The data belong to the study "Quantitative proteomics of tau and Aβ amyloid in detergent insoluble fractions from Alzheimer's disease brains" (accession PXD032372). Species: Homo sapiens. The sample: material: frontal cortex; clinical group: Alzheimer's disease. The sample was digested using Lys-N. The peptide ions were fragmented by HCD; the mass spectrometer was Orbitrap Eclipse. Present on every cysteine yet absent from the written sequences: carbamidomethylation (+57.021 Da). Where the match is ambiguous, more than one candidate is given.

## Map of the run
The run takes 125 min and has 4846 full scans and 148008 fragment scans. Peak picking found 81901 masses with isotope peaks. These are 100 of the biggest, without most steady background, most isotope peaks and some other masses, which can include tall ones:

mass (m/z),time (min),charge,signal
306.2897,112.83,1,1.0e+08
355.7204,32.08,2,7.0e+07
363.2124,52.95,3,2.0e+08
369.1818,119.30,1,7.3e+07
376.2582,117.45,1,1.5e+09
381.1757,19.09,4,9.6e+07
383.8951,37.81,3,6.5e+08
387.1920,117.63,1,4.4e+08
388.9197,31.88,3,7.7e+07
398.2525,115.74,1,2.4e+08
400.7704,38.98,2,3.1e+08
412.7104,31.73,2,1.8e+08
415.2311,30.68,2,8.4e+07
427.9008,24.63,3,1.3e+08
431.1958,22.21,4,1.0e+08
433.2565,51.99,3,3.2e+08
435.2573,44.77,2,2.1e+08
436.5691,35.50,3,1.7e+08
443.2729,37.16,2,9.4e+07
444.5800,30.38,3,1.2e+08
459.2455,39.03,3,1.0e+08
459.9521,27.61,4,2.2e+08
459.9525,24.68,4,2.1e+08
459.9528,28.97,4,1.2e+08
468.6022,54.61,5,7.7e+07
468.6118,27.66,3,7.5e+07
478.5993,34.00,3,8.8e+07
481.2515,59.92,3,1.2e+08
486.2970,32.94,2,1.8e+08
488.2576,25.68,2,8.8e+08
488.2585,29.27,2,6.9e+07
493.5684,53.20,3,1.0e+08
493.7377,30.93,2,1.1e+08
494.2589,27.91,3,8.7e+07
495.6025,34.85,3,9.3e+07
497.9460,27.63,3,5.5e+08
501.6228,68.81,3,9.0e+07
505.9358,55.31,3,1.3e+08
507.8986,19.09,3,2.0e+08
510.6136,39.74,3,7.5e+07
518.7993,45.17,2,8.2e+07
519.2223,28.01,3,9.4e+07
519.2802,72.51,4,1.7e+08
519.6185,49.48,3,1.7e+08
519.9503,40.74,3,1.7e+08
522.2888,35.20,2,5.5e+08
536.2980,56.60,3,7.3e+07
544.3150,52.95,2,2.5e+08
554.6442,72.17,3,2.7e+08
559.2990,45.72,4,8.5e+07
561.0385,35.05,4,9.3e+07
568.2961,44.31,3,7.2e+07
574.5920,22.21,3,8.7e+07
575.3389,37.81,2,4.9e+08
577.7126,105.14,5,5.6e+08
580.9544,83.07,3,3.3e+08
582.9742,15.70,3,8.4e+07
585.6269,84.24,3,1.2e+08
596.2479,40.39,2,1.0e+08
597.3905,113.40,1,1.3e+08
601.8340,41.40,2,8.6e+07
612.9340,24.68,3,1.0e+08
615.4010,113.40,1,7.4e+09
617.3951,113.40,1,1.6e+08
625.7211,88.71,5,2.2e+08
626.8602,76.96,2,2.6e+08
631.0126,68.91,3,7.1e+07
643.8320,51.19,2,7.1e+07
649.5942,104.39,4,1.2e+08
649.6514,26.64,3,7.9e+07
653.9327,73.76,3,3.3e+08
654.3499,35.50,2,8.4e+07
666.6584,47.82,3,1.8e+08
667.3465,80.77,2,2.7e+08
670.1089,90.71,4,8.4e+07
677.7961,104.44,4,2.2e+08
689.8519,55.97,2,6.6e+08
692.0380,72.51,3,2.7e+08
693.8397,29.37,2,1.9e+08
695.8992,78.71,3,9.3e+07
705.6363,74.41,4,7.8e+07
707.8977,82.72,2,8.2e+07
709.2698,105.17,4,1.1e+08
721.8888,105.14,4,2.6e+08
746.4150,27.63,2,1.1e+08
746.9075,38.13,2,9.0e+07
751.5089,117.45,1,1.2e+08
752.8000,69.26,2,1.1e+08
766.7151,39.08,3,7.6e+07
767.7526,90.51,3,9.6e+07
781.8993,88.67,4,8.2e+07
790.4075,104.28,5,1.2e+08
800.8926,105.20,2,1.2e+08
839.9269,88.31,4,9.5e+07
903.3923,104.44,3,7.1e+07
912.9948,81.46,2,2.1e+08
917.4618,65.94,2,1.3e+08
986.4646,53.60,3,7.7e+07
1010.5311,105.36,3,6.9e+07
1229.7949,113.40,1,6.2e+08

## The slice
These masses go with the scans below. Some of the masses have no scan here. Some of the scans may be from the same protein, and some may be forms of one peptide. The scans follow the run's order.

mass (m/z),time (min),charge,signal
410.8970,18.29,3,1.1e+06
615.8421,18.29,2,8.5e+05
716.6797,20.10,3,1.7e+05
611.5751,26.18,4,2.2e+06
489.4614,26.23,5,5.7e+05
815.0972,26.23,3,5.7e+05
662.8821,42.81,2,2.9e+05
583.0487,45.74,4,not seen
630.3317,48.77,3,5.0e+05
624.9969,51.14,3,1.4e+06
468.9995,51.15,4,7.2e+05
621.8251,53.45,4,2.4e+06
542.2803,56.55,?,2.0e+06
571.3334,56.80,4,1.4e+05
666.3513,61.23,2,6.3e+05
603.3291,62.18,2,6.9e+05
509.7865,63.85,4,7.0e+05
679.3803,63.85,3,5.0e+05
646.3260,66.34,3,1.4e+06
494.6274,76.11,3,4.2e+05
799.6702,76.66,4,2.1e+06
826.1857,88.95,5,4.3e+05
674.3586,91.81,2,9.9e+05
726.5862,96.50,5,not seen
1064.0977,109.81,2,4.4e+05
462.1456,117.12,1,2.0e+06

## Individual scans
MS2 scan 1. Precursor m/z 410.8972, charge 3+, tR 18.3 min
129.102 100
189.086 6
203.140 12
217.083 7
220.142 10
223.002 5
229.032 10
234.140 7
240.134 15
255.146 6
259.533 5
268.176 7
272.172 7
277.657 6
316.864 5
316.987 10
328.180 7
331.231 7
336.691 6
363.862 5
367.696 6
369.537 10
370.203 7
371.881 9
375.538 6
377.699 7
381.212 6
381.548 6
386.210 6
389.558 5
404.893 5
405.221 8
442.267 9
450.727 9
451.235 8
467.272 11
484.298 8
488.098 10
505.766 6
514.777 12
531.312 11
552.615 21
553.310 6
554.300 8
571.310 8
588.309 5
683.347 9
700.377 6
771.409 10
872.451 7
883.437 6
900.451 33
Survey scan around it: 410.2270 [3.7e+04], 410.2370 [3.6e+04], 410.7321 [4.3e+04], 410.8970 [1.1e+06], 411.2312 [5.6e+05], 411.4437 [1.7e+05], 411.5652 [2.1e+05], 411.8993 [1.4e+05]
Annotated peaks: 203.140 [y2+]; 331.231 [y3+]; 531.312 [y5+]; 484.298 [b4+]; 700.377 [b6+]; 771.409 [b7+]; 386.210 [b7++]; 900.451 [b8+]; 450.727 [b8++]; 514.777 [b9++]; 571.310 [b10++]; 442.267 [y4-H2O+]; 268.176 [b2-NH3+]; 467.272 [b4-NH3+]; 234.140 [b4-NH3++]; 553.310 [b5-H2O+]; 554.300 [b5-NH3+]; 277.657 [b5-NH3++]; 683.347 [b6-NH3+]; 377.699 [b7-NH3++]; 883.437 [b8-NH3+]; 505.766 [b9-H2O++]; 872.451 [a8+]; 404.893 [p-H2O+++]; 405.221 [p-NH3+++]; 189.086 [internal SE-CO]; 217.083 [internal SE]
Peptide: KRAQSEAEKLA - 99%
Source protein: Moesin (MSN, P26038)

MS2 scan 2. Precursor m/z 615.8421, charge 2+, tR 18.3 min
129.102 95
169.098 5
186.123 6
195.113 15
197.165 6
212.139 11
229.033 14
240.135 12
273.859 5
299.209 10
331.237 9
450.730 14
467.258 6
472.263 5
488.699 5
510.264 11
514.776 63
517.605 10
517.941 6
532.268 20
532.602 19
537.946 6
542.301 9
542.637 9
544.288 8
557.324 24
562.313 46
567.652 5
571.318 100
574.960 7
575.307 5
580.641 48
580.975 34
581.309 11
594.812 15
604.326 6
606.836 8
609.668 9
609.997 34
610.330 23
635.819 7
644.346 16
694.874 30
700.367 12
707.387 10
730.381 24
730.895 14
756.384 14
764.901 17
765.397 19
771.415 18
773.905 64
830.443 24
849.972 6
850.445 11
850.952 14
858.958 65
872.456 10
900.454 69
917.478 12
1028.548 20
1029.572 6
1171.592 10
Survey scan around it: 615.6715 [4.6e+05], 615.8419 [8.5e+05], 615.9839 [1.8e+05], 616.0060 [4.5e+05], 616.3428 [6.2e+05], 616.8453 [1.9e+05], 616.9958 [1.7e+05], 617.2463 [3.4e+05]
Same neutral mass as scan 1, at another charge and at about the same time. The peaks in common include that scan's b6+, b7+, b8+, b8++, b9++, b10++ and y3+.
Annotated peaks: 331.237 [y3+]; 700.367 [b6+]; 771.415 [b7+]; 900.454 [b8+]; 450.730 [b8++]; 1028.548 [b9+]; 514.776 [b9++]; 571.318 [b10++]; 562.313 [b10-H2O++]; 872.456 [a8+]; 606.836 [p-H2O++]
Peptide: KRAQSEAEKLA - 99%
Source protein: Moesin (MSN, P26038)

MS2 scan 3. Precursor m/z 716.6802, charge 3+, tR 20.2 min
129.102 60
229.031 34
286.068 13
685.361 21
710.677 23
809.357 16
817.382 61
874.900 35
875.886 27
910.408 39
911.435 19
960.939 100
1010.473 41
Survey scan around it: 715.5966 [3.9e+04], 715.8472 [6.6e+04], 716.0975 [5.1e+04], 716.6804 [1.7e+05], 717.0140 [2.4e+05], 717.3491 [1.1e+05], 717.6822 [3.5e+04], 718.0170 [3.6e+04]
Annotated peaks: 817.382 [y15++]; 874.900 [y16++]; 910.408 [y17++]; 960.939 [y18++]; 1010.473 [y19++]; 710.677 [p-H2O+++]
Peptide: KVTADGEQTGQDAERTNTRA - 90%
Source protein: Laminin subunit alpha-2 (LAMA2, P24043)

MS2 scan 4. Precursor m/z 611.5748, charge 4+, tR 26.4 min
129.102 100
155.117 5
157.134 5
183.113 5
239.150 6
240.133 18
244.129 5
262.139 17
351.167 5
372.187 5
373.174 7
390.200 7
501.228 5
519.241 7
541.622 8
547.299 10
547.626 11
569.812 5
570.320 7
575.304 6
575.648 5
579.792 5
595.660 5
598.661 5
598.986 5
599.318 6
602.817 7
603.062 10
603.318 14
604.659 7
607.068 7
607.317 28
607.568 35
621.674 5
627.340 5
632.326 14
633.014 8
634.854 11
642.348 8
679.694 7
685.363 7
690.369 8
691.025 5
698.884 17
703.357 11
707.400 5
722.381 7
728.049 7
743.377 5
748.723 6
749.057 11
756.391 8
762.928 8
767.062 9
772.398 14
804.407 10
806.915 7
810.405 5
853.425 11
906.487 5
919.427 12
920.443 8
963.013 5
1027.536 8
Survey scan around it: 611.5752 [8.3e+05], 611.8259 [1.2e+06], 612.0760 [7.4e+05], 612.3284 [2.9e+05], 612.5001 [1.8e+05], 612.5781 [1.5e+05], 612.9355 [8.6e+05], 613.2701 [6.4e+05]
Annotated peaks: 262.139 [y2+]; 390.200 [y3+]; 519.241 [y4+]; 632.326 [y5+]; 703.357 [y6+]; 804.407 [y7+]; 919.427 [y8+]; 748.723 [y19+++]; 772.398 [y20+++]; 570.320 [b5+]; 634.854 [b11++]; 698.884 [b12++]; 762.928 [b13++]; 547.299 [b14+++]; 906.487 [b16++]; 604.659 [b16+++]; 963.013 [b17++]; 642.348 [b17+++]; 1027.536 [b18++]; 685.363 [b18+++]; 728.049 [b19+++]; 244.129 [y2-H2O+]; 372.187 [y3-H2O+]; 373.174 [y3-NH3+]; 501.228 [y4-H2O+]; 579.792 [y10-NH3++]; 183.113 [b2-NH3+]; 690.369 [b12-NH3++]; 607.068 [p-H2O++++]; 607.317 [p-NH3++++]; 607.568 [p-NH3++++ isotope]; 749.057 [y19+++ isotope]
Peptide: KALEQKGRDLEQKDTALEQKD - 90%

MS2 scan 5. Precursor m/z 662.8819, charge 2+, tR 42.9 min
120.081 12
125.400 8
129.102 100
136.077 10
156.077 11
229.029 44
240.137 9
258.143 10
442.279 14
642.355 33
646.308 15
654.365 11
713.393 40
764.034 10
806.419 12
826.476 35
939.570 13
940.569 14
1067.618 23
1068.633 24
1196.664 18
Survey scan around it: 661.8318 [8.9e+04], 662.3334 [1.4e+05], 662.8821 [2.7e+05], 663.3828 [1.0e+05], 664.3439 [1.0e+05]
Annotated peaks: 442.279 [y4+]; 642.355 [y6+]; 713.393 [y7+]; 826.476 [y8+]; 939.570 [y9+]; 1067.618 [y10+]; 1196.664 [y11+]; 258.143 [b2+]; 240.137 [b2-H2O+]; 654.365 [p-NH3++]; 940.569 [y9+ isotope]
Peptide: KEQLLAAEPVRA - 99%
Source protein: UBX domain-containing protein 6 (UBXN6, Q9BZV1)

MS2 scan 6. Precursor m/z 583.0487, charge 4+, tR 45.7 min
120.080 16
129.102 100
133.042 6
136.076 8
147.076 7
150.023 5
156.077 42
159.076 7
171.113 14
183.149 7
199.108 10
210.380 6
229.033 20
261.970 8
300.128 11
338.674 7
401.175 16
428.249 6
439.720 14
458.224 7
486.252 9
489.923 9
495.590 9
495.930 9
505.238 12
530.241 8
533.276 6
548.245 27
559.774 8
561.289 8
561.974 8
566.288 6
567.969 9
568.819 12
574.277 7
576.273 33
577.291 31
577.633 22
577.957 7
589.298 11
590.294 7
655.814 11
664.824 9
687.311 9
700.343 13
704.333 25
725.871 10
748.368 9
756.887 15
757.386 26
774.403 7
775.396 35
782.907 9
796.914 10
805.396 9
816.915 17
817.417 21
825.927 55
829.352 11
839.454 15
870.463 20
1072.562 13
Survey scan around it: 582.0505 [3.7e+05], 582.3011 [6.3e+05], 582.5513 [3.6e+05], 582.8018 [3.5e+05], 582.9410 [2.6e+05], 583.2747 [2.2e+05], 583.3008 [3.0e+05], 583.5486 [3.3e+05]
Annotated peaks: 147.076 [y1+]; 505.238 [y4+]; 576.273 [y5+]; 704.333 [y6+]; 817.417 [y7+]; 664.824 [b11++]; 700.343 [b12++]; 756.887 [b13++]; 401.175 [y3-NH3+]; 687.311 [y6-NH3+]; 655.814 [b11-H2O++]; 748.368 [b13-NH3++]; 757.386 [b13++ isotope]
Peptide: KERQEAEEAKEALLQASRDQ - 90%
Source protein: Moesin (MSN, P26038)

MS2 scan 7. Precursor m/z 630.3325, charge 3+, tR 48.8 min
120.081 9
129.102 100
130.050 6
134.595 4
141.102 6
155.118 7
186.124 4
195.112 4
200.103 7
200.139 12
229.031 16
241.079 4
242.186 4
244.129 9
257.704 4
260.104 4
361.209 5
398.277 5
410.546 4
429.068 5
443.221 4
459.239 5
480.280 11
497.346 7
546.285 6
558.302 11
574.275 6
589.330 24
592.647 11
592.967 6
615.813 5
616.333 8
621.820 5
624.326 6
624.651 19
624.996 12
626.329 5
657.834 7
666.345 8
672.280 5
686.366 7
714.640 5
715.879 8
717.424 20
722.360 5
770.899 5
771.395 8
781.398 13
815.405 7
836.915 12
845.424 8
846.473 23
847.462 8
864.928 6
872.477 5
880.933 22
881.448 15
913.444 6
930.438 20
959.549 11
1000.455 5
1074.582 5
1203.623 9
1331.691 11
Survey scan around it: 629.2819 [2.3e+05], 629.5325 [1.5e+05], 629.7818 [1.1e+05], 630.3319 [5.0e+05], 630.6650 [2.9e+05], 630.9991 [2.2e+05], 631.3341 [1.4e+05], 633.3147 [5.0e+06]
Annotated peaks: 589.330 [y5+]; 717.424 [y6+]; 846.473 [y7+]; 959.549 [y8+]; 480.280 [y8++]; 1074.582 [y9+]; 1203.623 [y10+]; 1331.691 [y11+]; 666.345 [y11++]; 715.879 [y12++]; 781.398 [y13++]; 845.424 [y14++]; 880.933 [y15++]; 200.139 [b2+]; 459.239 [b4+]; 558.302 [b5+]; 686.366 [b6+]; 815.405 [b7+]; 930.438 [b8+]; 657.834 [y11-NH3++]; 836.915 [y14-NH3++]; 770.899 [b13-NH3++]; 624.326 [p-H2O+++]; 624.651 [p-NH3+++]; 200.103 [internal AQ]; 260.104 [internal QM]; 771.395 [b13-NH3++ isotope]
Peptide: KAQMVQEDLEKTRAEL - 99%
Source protein: Moesin (MSN, P26038)

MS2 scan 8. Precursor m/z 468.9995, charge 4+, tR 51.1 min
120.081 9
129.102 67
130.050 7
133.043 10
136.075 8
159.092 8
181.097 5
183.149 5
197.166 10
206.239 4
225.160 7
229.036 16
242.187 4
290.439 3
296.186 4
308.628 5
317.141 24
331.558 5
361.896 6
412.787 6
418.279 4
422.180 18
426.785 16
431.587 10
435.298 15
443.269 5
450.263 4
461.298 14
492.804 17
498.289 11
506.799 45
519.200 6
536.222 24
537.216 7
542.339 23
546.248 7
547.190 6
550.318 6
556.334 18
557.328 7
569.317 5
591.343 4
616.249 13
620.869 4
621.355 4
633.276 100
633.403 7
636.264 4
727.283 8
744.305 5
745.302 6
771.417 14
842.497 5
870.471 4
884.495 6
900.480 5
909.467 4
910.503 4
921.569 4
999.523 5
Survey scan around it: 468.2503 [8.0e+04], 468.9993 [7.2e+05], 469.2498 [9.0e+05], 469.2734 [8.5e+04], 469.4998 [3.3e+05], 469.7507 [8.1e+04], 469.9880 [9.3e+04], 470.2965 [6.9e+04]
Annotated peaks: 422.180 [y3+]; 536.222 [y4+]; 633.276 [y5+]; 317.141 [y5++]; 242.187 [b2+]; 426.785 [b7++]; 506.799 [b8++]; 556.334 [b9++]; 519.200 [y4-NH3+]; 616.249 [y5-NH3+]; 308.628 [y5-NH3++]; 744.305 [y6-H2O+]; 225.160 [b2-NH3+]; 498.289 [b8-NH3++]; 133.043 [imm(C(cam))]
Peptide: KIVLRLECVEPNCRS - 99%
Source protein: Large ribosomal subunit protein eL42 (RPL36A, P83881) (or a close relative)

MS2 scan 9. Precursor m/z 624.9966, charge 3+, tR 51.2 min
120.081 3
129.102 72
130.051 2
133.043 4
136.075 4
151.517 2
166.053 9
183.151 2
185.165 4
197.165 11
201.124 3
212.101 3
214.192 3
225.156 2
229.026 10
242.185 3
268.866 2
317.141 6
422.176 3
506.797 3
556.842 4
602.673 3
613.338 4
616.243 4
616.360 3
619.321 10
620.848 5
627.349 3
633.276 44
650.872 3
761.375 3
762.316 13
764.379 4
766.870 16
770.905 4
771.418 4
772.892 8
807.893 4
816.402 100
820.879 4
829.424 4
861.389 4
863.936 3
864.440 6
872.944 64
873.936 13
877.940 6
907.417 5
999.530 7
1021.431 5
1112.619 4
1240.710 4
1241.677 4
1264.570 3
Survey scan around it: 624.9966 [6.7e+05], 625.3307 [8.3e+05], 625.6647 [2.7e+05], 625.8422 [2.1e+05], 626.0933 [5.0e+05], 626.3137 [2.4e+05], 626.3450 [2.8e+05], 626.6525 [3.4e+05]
The same neutral mass as scan 8, at another charge and at about the same time. Recurring here: scan 8's b2+, b8++, y3+, y5+ and y5++.
Annotated peaks: 422.176 [y3+]; 633.276 [y5+]; 317.141 [y5++]; 762.316 [y6+]; 861.389 [y7+]; 1021.431 [y8+]; 766.870 [y12++]; 816.402 [y13++]; 872.944 [y14++]; 242.185 [b2+]; 506.797 [b8++]; 1240.710 [b10+]; 620.848 [b10++]; 616.243 [y5-NH3+]; 807.893 [y13-NH3++]; 863.936 [y14-H2O++]; 864.440 [y14-NH3++]; 225.156 [b2-NH3+]; 214.192 [a2+]; 619.321 [p-NH3+++]; 212.101 [internal PN]; 133.043 [imm(C(cam))]
Peptide: KIVLRLECVEPNCRS - 99%
Source protein: Large ribosomal subunit protein eL42 (RPL36A, P83881) (or a close relative)

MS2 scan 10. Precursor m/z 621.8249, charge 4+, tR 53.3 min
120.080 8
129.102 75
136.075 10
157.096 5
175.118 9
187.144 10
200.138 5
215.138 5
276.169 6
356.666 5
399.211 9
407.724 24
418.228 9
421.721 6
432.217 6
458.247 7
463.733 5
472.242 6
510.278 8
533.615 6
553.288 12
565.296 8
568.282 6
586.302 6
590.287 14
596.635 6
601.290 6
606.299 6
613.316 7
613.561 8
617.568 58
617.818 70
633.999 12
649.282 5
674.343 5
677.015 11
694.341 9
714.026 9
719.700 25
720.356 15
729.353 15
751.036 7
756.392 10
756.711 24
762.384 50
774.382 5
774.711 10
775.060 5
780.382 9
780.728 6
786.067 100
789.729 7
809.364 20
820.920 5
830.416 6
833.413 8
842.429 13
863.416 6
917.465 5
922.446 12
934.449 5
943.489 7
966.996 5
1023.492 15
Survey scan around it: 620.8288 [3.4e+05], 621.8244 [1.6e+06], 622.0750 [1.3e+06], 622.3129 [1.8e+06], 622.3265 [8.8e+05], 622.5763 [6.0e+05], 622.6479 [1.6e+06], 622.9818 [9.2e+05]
Annotated peaks: 175.118 [y1+]; 432.217 [y3+]; 674.343 [y5+]; 510.278 [y12+++]; 553.288 [y13+++]; 633.999 [y15+++]; 677.015 [y16+++]; 719.700 [y17+++]; 762.384 [y18+++]; 786.067 [y19+++]; 200.138 [b2+]; 756.392 [y12-NH3++]; 820.920 [y13-NH3++]; 617.568 [p-NH3++++]; 617.818 [p-NH3++++ isotope]
Peptide: KAQQELEEQTRRALELEQER - 99%
Source protein: Moesin (MSN, P26038)
Probably mixed in: KNKDDQITLDEFKEAA (3+), giving 418.228 [y4+]; 565.296 [y5+]; 601.290 [b5+]; 694.341 [y6+]; 729.353 [b6+]; 809.364 [y7+]; 842.429 [b7+]; 922.446 [y8+]; 1023.492 [y9+]

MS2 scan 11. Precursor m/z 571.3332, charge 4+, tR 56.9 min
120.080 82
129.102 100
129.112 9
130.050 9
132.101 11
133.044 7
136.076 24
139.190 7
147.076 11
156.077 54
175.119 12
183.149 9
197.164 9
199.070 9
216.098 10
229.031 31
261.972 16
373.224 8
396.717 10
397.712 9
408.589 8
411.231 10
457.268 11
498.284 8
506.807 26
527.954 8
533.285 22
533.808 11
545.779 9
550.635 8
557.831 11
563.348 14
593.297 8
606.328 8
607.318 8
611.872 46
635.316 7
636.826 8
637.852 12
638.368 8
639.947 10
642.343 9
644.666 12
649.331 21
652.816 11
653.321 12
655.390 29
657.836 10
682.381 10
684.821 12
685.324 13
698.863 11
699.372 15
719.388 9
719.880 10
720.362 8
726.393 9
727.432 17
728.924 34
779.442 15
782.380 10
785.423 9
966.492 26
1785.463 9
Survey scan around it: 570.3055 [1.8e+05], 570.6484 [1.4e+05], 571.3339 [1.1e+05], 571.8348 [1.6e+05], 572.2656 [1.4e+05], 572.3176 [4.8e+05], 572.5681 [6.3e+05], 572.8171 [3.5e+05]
Annotated peaks: 175.119 [y1+]; 457.268 [y7++]; 506.807 [y8++]; 563.348 [y9++]; 611.872 [y10++]; 655.390 [y11++]; 728.924 [y12++]; 779.442 [y13++]; 120.080 [imm(F)]
Peptide: KLLGNQATFSPIVTVEPRRR - 90%
Source protein: Ankyrin-1 (ANK1, P16157)

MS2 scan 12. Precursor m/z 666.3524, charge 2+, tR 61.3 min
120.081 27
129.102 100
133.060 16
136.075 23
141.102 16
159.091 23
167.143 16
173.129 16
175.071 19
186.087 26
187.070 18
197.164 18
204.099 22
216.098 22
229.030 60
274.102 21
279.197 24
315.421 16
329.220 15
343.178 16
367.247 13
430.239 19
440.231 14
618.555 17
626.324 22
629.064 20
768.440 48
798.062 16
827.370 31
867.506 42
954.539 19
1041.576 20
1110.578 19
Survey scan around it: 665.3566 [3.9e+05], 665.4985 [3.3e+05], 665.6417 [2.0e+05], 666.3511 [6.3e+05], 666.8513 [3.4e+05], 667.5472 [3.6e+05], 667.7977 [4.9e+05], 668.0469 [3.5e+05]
Annotated peaks: 204.099 [y2+]; 329.220 [b3+]; 768.440 [b7+]; 867.506 [b8+]; 954.539 [b9+]; 1041.576 [b10+]; 186.087 [y2-H2O+]; 187.070 [y2-NH3+]; 274.102 [y3-NH3+]; 1110.578 [b11-H2O+]; 343.178 [internal VGW]; 440.231 [internal PVGW]; 159.091 [imm(W)]
Peptide: KLSPVGWVSSSQG - 99%
Source protein: Cdc42 effector protein 1 (CDC42EP1, Q00587)

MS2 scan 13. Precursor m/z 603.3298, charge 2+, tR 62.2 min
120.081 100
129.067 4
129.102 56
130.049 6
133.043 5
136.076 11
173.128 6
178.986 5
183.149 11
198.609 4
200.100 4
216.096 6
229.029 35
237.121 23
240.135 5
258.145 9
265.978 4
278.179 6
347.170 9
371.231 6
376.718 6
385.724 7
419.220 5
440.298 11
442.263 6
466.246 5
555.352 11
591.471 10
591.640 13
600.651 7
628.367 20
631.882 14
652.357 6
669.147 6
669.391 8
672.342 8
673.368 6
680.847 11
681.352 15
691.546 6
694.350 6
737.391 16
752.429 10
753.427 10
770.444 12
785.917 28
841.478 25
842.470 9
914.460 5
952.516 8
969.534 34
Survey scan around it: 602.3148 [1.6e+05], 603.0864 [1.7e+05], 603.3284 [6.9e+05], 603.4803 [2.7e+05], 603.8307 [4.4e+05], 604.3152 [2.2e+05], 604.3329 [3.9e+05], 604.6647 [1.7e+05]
Annotated peaks: 237.121 [y2+]; 258.145 [b2+]; 371.231 [b3+]; 442.263 [b4+]; 555.352 [b5+]; 278.179 [b5++]; 669.391 [b6+]; 770.444 [b7+]; 385.724 [b7++]; 841.478 [b8+]; 969.534 [b9+]; 347.170 [y3-H2O+]; 240.135 [b2-H2O+]; 652.357 [b6-NH3+]; 752.429 [b7-H2O+]; 753.427 [b7-NH3+]; 376.718 [b7-H2O++]; 952.516 [b9-NH3+]; 216.096 [internal NT]; 120.081 [imm(F)]
Peptide: KELALNTAQFA - 99%
Source protein: Sorting nexin-1 (SNX1, Q13596)

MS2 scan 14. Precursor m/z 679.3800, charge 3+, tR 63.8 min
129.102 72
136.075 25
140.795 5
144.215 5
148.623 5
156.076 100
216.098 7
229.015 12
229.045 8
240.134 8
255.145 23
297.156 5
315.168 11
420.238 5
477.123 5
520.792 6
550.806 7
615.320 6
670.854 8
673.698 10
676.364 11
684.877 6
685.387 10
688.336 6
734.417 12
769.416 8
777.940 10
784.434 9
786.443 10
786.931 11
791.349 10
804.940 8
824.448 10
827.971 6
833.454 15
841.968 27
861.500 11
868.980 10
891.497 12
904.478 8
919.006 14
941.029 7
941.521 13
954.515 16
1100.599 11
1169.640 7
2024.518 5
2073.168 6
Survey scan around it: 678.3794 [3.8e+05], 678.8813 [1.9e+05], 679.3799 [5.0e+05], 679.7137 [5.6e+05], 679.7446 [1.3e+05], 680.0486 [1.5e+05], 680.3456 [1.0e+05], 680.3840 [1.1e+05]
Annotated peaks: 156.076 [y1+]; 255.145 [y2+]; 676.364 [y13++]; 804.940 [y16++]; 861.500 [y17++]; 919.006 [y18++]; 954.515 [y19++]; 315.168 [b3+]; 685.387 [b7+]; 786.443 [b8+]; 684.877 [b14++]; 734.417 [b15++]; 777.940 [b16++]; 841.968 [b17++]; 891.497 [b18++]; 941.029 [b19++]; 297.156 [b3-H2O+]; 769.416 [b8-NH3+]; 833.454 [b17-NH3++]; 673.698 [p-NH3+++]; 216.098 [internal SQ]
Peptide: KADLSGITGARNLAVSQVVH - 99%
Source protein: Alpha-1-antichymotrypsin (SERPINA3, P01011)

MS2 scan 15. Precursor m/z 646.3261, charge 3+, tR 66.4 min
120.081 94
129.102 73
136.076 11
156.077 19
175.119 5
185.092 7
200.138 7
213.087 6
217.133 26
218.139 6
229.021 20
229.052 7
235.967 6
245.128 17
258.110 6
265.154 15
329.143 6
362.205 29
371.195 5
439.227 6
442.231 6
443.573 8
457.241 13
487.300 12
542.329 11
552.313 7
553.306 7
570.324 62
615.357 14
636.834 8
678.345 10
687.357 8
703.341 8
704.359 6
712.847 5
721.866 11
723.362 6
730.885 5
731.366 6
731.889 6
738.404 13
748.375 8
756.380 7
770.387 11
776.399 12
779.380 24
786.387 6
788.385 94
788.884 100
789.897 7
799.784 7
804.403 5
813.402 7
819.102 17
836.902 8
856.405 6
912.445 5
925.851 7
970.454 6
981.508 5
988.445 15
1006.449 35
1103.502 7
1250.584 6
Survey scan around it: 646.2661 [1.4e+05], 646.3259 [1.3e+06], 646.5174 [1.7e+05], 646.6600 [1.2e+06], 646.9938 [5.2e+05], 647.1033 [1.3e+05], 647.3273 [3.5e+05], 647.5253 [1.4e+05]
Annotated peaks: 265.154 [y2+]; 362.205 [y3+]; 200.138 [b2+]; 457.241 [b4+]; 570.324 [b5+]; 738.404 [b7+]; 636.834 [b12++]; 687.357 [b13++]; 730.885 [b14++]; 788.385 [b15++]; 836.902 [b16++]; 439.227 [b4-H2O+]; 552.313 [b5-H2O+]; 553.306 [b5-NH3+]; 678.345 [b13-H2O++]; 721.866 [b14-H2O++]; 779.380 [b15-H2O++]; 542.329 [a5+]; 185.092 [internal DP-CO]; 213.087 [internal DP]; 217.133 [internal PF-CO]; 245.128 [internal PF]; 258.110 [internal QE]; 329.143 [internal AQE]; 371.195 [internal QEL]; 442.231 [internal AQEL]; 120.081 [imm(F)]; 218.139 [internal PF-CO isotope]; 788.884 [b15++ isotope]
Peptide: KAQELPAKDFSGTSDPFV - 99%
Source protein: Isoform 2 of Synaptotagmin-7 (SYT7, O43581-2) (or a close relative)

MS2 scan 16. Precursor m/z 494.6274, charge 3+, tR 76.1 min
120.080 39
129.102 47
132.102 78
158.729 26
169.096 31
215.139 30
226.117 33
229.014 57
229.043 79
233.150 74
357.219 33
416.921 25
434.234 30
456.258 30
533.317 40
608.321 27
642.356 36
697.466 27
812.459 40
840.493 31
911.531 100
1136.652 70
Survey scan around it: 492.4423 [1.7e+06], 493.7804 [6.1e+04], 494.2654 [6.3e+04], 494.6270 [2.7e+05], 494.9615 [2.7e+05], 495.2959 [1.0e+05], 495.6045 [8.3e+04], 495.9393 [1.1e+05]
Annotated peaks: 132.102 [y1+]; 233.150 [y2+]; 642.356 [b5+]; 840.493 [b7+]; 911.531 [b8+]; 1136.652 [b11+]; 215.139 [y2-H2O+]; 169.096 [internal AP]; 226.117 [internal PAG]
Peptide: KREDLVVAPAGITL - 90%
Source protein: Inosine-5'-monophosphate dehydrogenase 2 (IMPDH2, P12268)

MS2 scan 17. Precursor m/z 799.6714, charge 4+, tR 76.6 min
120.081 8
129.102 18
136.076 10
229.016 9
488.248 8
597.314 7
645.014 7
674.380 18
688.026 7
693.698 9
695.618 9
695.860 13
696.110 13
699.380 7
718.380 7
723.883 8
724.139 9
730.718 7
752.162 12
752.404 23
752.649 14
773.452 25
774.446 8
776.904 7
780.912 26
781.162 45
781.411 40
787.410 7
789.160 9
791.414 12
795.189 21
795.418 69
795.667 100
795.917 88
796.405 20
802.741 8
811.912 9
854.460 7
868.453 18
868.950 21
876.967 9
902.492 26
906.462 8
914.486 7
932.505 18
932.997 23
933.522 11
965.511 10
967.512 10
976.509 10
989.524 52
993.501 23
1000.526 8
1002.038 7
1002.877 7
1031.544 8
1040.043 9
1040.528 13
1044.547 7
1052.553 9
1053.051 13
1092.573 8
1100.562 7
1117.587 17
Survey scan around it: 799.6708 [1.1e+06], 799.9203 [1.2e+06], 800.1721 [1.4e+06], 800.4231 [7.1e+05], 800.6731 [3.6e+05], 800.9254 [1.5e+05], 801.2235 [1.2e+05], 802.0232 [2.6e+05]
Annotated peaks: 674.380 [y6+]; 773.452 [y7+]; 902.492 [y8+]; 989.524 [y9+]; 1117.587 [y10+]; 1002.038 [y18++]; 1052.553 [y19++]; 718.380 [b6+]; 906.462 [b8+]; 993.501 [b9+]; 1092.573 [b10+]; 597.314 [b11++]; 811.912 [b15++]; 868.453 [b16++]; 932.505 [b17++]; 1040.043 [b19++]; 693.698 [b19+++]; 1100.562 [y10-NH3+]; 787.410 [b7-H2O+]; 488.248 [b9-H2O++]; 967.512 [b18-NH3++]; 1031.544 [b19-NH3++]; 965.511 [a9+]; 795.418 [p-NH3++++]; 136.076 [imm(Y)]; 795.667 [p-NH3++++ isotope]; 795.917 [p-NH3++++ 2nd isotope]; 868.950 [b16++ isotope]; 1053.051 [y19++ isotope]
Peptide: [Acetyl]-SGLRVYSTSVTGSREIKSQQSEVTRILDG - 90%
Source protein: SH3 domain-binding glutamic acid-rich-like protein 3 (SH3BGRL3, Q9H299)

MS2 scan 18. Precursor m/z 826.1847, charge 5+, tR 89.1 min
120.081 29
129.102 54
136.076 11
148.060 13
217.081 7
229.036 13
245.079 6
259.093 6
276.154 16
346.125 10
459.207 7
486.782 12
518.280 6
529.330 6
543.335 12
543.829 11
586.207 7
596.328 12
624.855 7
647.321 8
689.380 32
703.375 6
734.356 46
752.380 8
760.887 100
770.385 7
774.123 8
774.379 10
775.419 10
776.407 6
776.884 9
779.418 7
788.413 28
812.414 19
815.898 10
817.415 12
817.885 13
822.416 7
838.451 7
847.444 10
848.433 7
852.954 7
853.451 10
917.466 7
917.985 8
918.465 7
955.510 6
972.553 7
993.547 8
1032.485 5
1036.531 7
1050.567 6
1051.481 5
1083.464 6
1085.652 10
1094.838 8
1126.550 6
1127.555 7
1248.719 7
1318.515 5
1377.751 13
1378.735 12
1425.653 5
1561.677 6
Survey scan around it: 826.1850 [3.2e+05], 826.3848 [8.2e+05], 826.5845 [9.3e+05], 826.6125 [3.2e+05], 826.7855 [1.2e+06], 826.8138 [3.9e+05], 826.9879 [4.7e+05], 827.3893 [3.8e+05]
Annotated peaks: 148.060 [y1+]; 276.154 [y2+]; 518.280 [y4+]; 647.321 [y5+]; 734.356 [y6+]; 847.444 [y7+]; 1561.677 [y13+]; 972.553 [b8+]; 486.782 [b8++]; 1085.652 [b9+]; 543.335 [b9++]; 1248.719 [b10+]; 624.855 [b10++]; 1377.751 [b11+]; 689.380 [b11++]; 852.954 [b14++]; 917.466 [b15++]; 1126.550 [b18++]; 1318.515 [y21-NH3++]; 779.418 [b13-H2O++]; 1032.485 [p++++]; 346.125 [internal SEE]; 459.207 [internal EISE]; 120.081 [imm(F)]; 136.076 [imm(Y)]; 853.451 [b14++ isotope]
Peptide: KRFEIINAIYEPTEEECEWKPDEEDEISEELKE - 90%
Source protein: Nucleosome assembly protein 1-like 1 (NAP1L1, P55209)

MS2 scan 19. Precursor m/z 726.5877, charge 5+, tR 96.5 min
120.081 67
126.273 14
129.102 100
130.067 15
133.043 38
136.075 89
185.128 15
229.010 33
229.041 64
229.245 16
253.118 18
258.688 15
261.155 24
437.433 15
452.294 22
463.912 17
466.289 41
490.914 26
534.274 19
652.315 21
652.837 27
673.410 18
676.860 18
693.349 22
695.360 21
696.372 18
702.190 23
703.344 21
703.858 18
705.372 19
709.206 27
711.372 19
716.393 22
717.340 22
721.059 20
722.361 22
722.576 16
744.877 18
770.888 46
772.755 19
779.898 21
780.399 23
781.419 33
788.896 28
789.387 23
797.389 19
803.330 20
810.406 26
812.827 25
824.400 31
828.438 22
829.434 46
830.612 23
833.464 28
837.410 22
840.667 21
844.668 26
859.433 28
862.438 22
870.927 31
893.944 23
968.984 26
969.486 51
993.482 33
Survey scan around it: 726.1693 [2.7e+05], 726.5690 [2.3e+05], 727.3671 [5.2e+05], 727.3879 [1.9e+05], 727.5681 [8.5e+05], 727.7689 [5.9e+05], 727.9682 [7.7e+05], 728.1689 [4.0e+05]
Annotated peaks: nothing assigned
Peptide: no peptide assigned

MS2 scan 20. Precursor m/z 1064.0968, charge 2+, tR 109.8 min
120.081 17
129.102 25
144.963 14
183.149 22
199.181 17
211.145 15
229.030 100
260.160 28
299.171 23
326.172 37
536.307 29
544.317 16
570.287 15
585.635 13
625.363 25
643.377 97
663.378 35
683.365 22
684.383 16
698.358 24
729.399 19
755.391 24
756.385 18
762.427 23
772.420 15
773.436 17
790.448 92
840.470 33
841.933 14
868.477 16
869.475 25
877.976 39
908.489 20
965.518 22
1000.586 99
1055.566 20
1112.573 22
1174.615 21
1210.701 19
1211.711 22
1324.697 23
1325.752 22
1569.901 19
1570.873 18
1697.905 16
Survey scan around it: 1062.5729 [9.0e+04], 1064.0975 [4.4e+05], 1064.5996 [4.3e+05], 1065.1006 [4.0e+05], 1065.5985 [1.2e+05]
Annotated peaks: 260.160 [y3+]; 544.317 [b5+]; 643.377 [b6+]; 790.448 [b7+]; 1000.586 [b9+]; 1210.701 [b11+]; 1325.752 [b12+]; 663.378 [b12++]; 1569.901 [b14+]; 1697.905 [b15+]; 877.976 [b16++]; 625.363 [b6-H2O+]; 772.420 [b7-H2O+]; 869.475 [b8-H2O+]; 840.470 [b15-H2O++]; 1055.566 [p-NH3++]; 183.149 [internal PL-CO]; 211.145 [internal PL]; 299.171 [internal LQG]; 326.172 [internal PID]; 536.307 [internal PLPID]; 698.358 [internal PIDMLQ]; 120.081 [imm(F)]; 1211.711 [b11+ isotope]
Peptide: KNSTIVFPLPIDMLQGIIGA - 99%
Source protein: Stomatin (STOM, P27105)

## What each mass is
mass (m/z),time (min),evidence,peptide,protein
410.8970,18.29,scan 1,KRAQSEAEKLA,MSN
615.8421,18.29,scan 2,KRAQSEAEKLA,MSN
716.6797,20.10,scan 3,KVTADGEQTGQDAERTNTRA,LAMA2
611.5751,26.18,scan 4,KALEQKGRDLEQKDTALEQKD,-
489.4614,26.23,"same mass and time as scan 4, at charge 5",KALEQKGRDLEQKDTALEQKD,-
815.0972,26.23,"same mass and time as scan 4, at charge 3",KALEQKGRDLEQKDTALEQKD,-
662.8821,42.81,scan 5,KEQLLAAEPVRA,UBXN6
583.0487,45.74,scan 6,KERQEAEEAKEALLQASRDQ,MSN
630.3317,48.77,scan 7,KAQMVQEDLEKTRAEL,MSN
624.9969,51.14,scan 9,KIVLRLECVEPNCRS,RPL36A (or a close relative)
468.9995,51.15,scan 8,KIVLRLECVEPNCRS,RPL36A (or a close relative)
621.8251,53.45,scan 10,KAQQELEEQTRRALELEQER,MSN
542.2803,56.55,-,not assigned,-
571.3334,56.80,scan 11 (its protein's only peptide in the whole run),KLLGNQATFSPIVTVEPRRR,ANK1 (rests on one peptide)
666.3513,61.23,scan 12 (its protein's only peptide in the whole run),KLSPVGWVSSSQG,CDC42EP1 (rests on one peptide)
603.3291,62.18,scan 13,KELALNTAQFA,SNX1
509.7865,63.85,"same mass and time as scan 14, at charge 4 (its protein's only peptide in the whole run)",KADLSGITGARNLAVSQVVH,SERPINA3 (rests on one peptide)
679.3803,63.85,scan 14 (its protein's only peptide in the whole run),KADLSGITGARNLAVSQVVH,SERPINA3 (rests on one peptide)
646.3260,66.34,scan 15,KAQELPAKDFSGTSDPFV,SYT7 (or a close relative)
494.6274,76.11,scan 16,KREDLVVAPAGITL,IMPDH2
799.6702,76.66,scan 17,[Acetyl]-SGLRVYSTSVTGSREIKSQQSEVTRILDG,SH3BGRL3
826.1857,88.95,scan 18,KRFEIINAIYEPTEEECEWKPDEEDEISEELKE,NAP1L1
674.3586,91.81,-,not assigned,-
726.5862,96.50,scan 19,not assigned,-
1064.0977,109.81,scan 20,KNSTIVFPLPIDMLQGIIGA,STOM
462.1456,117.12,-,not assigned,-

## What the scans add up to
- Scans 1, 2, 6, 7 and 10: 4 peptides of Moesin (MSN, P26038). These scans cover residues 360-410 and 448-463 of its 577 residues.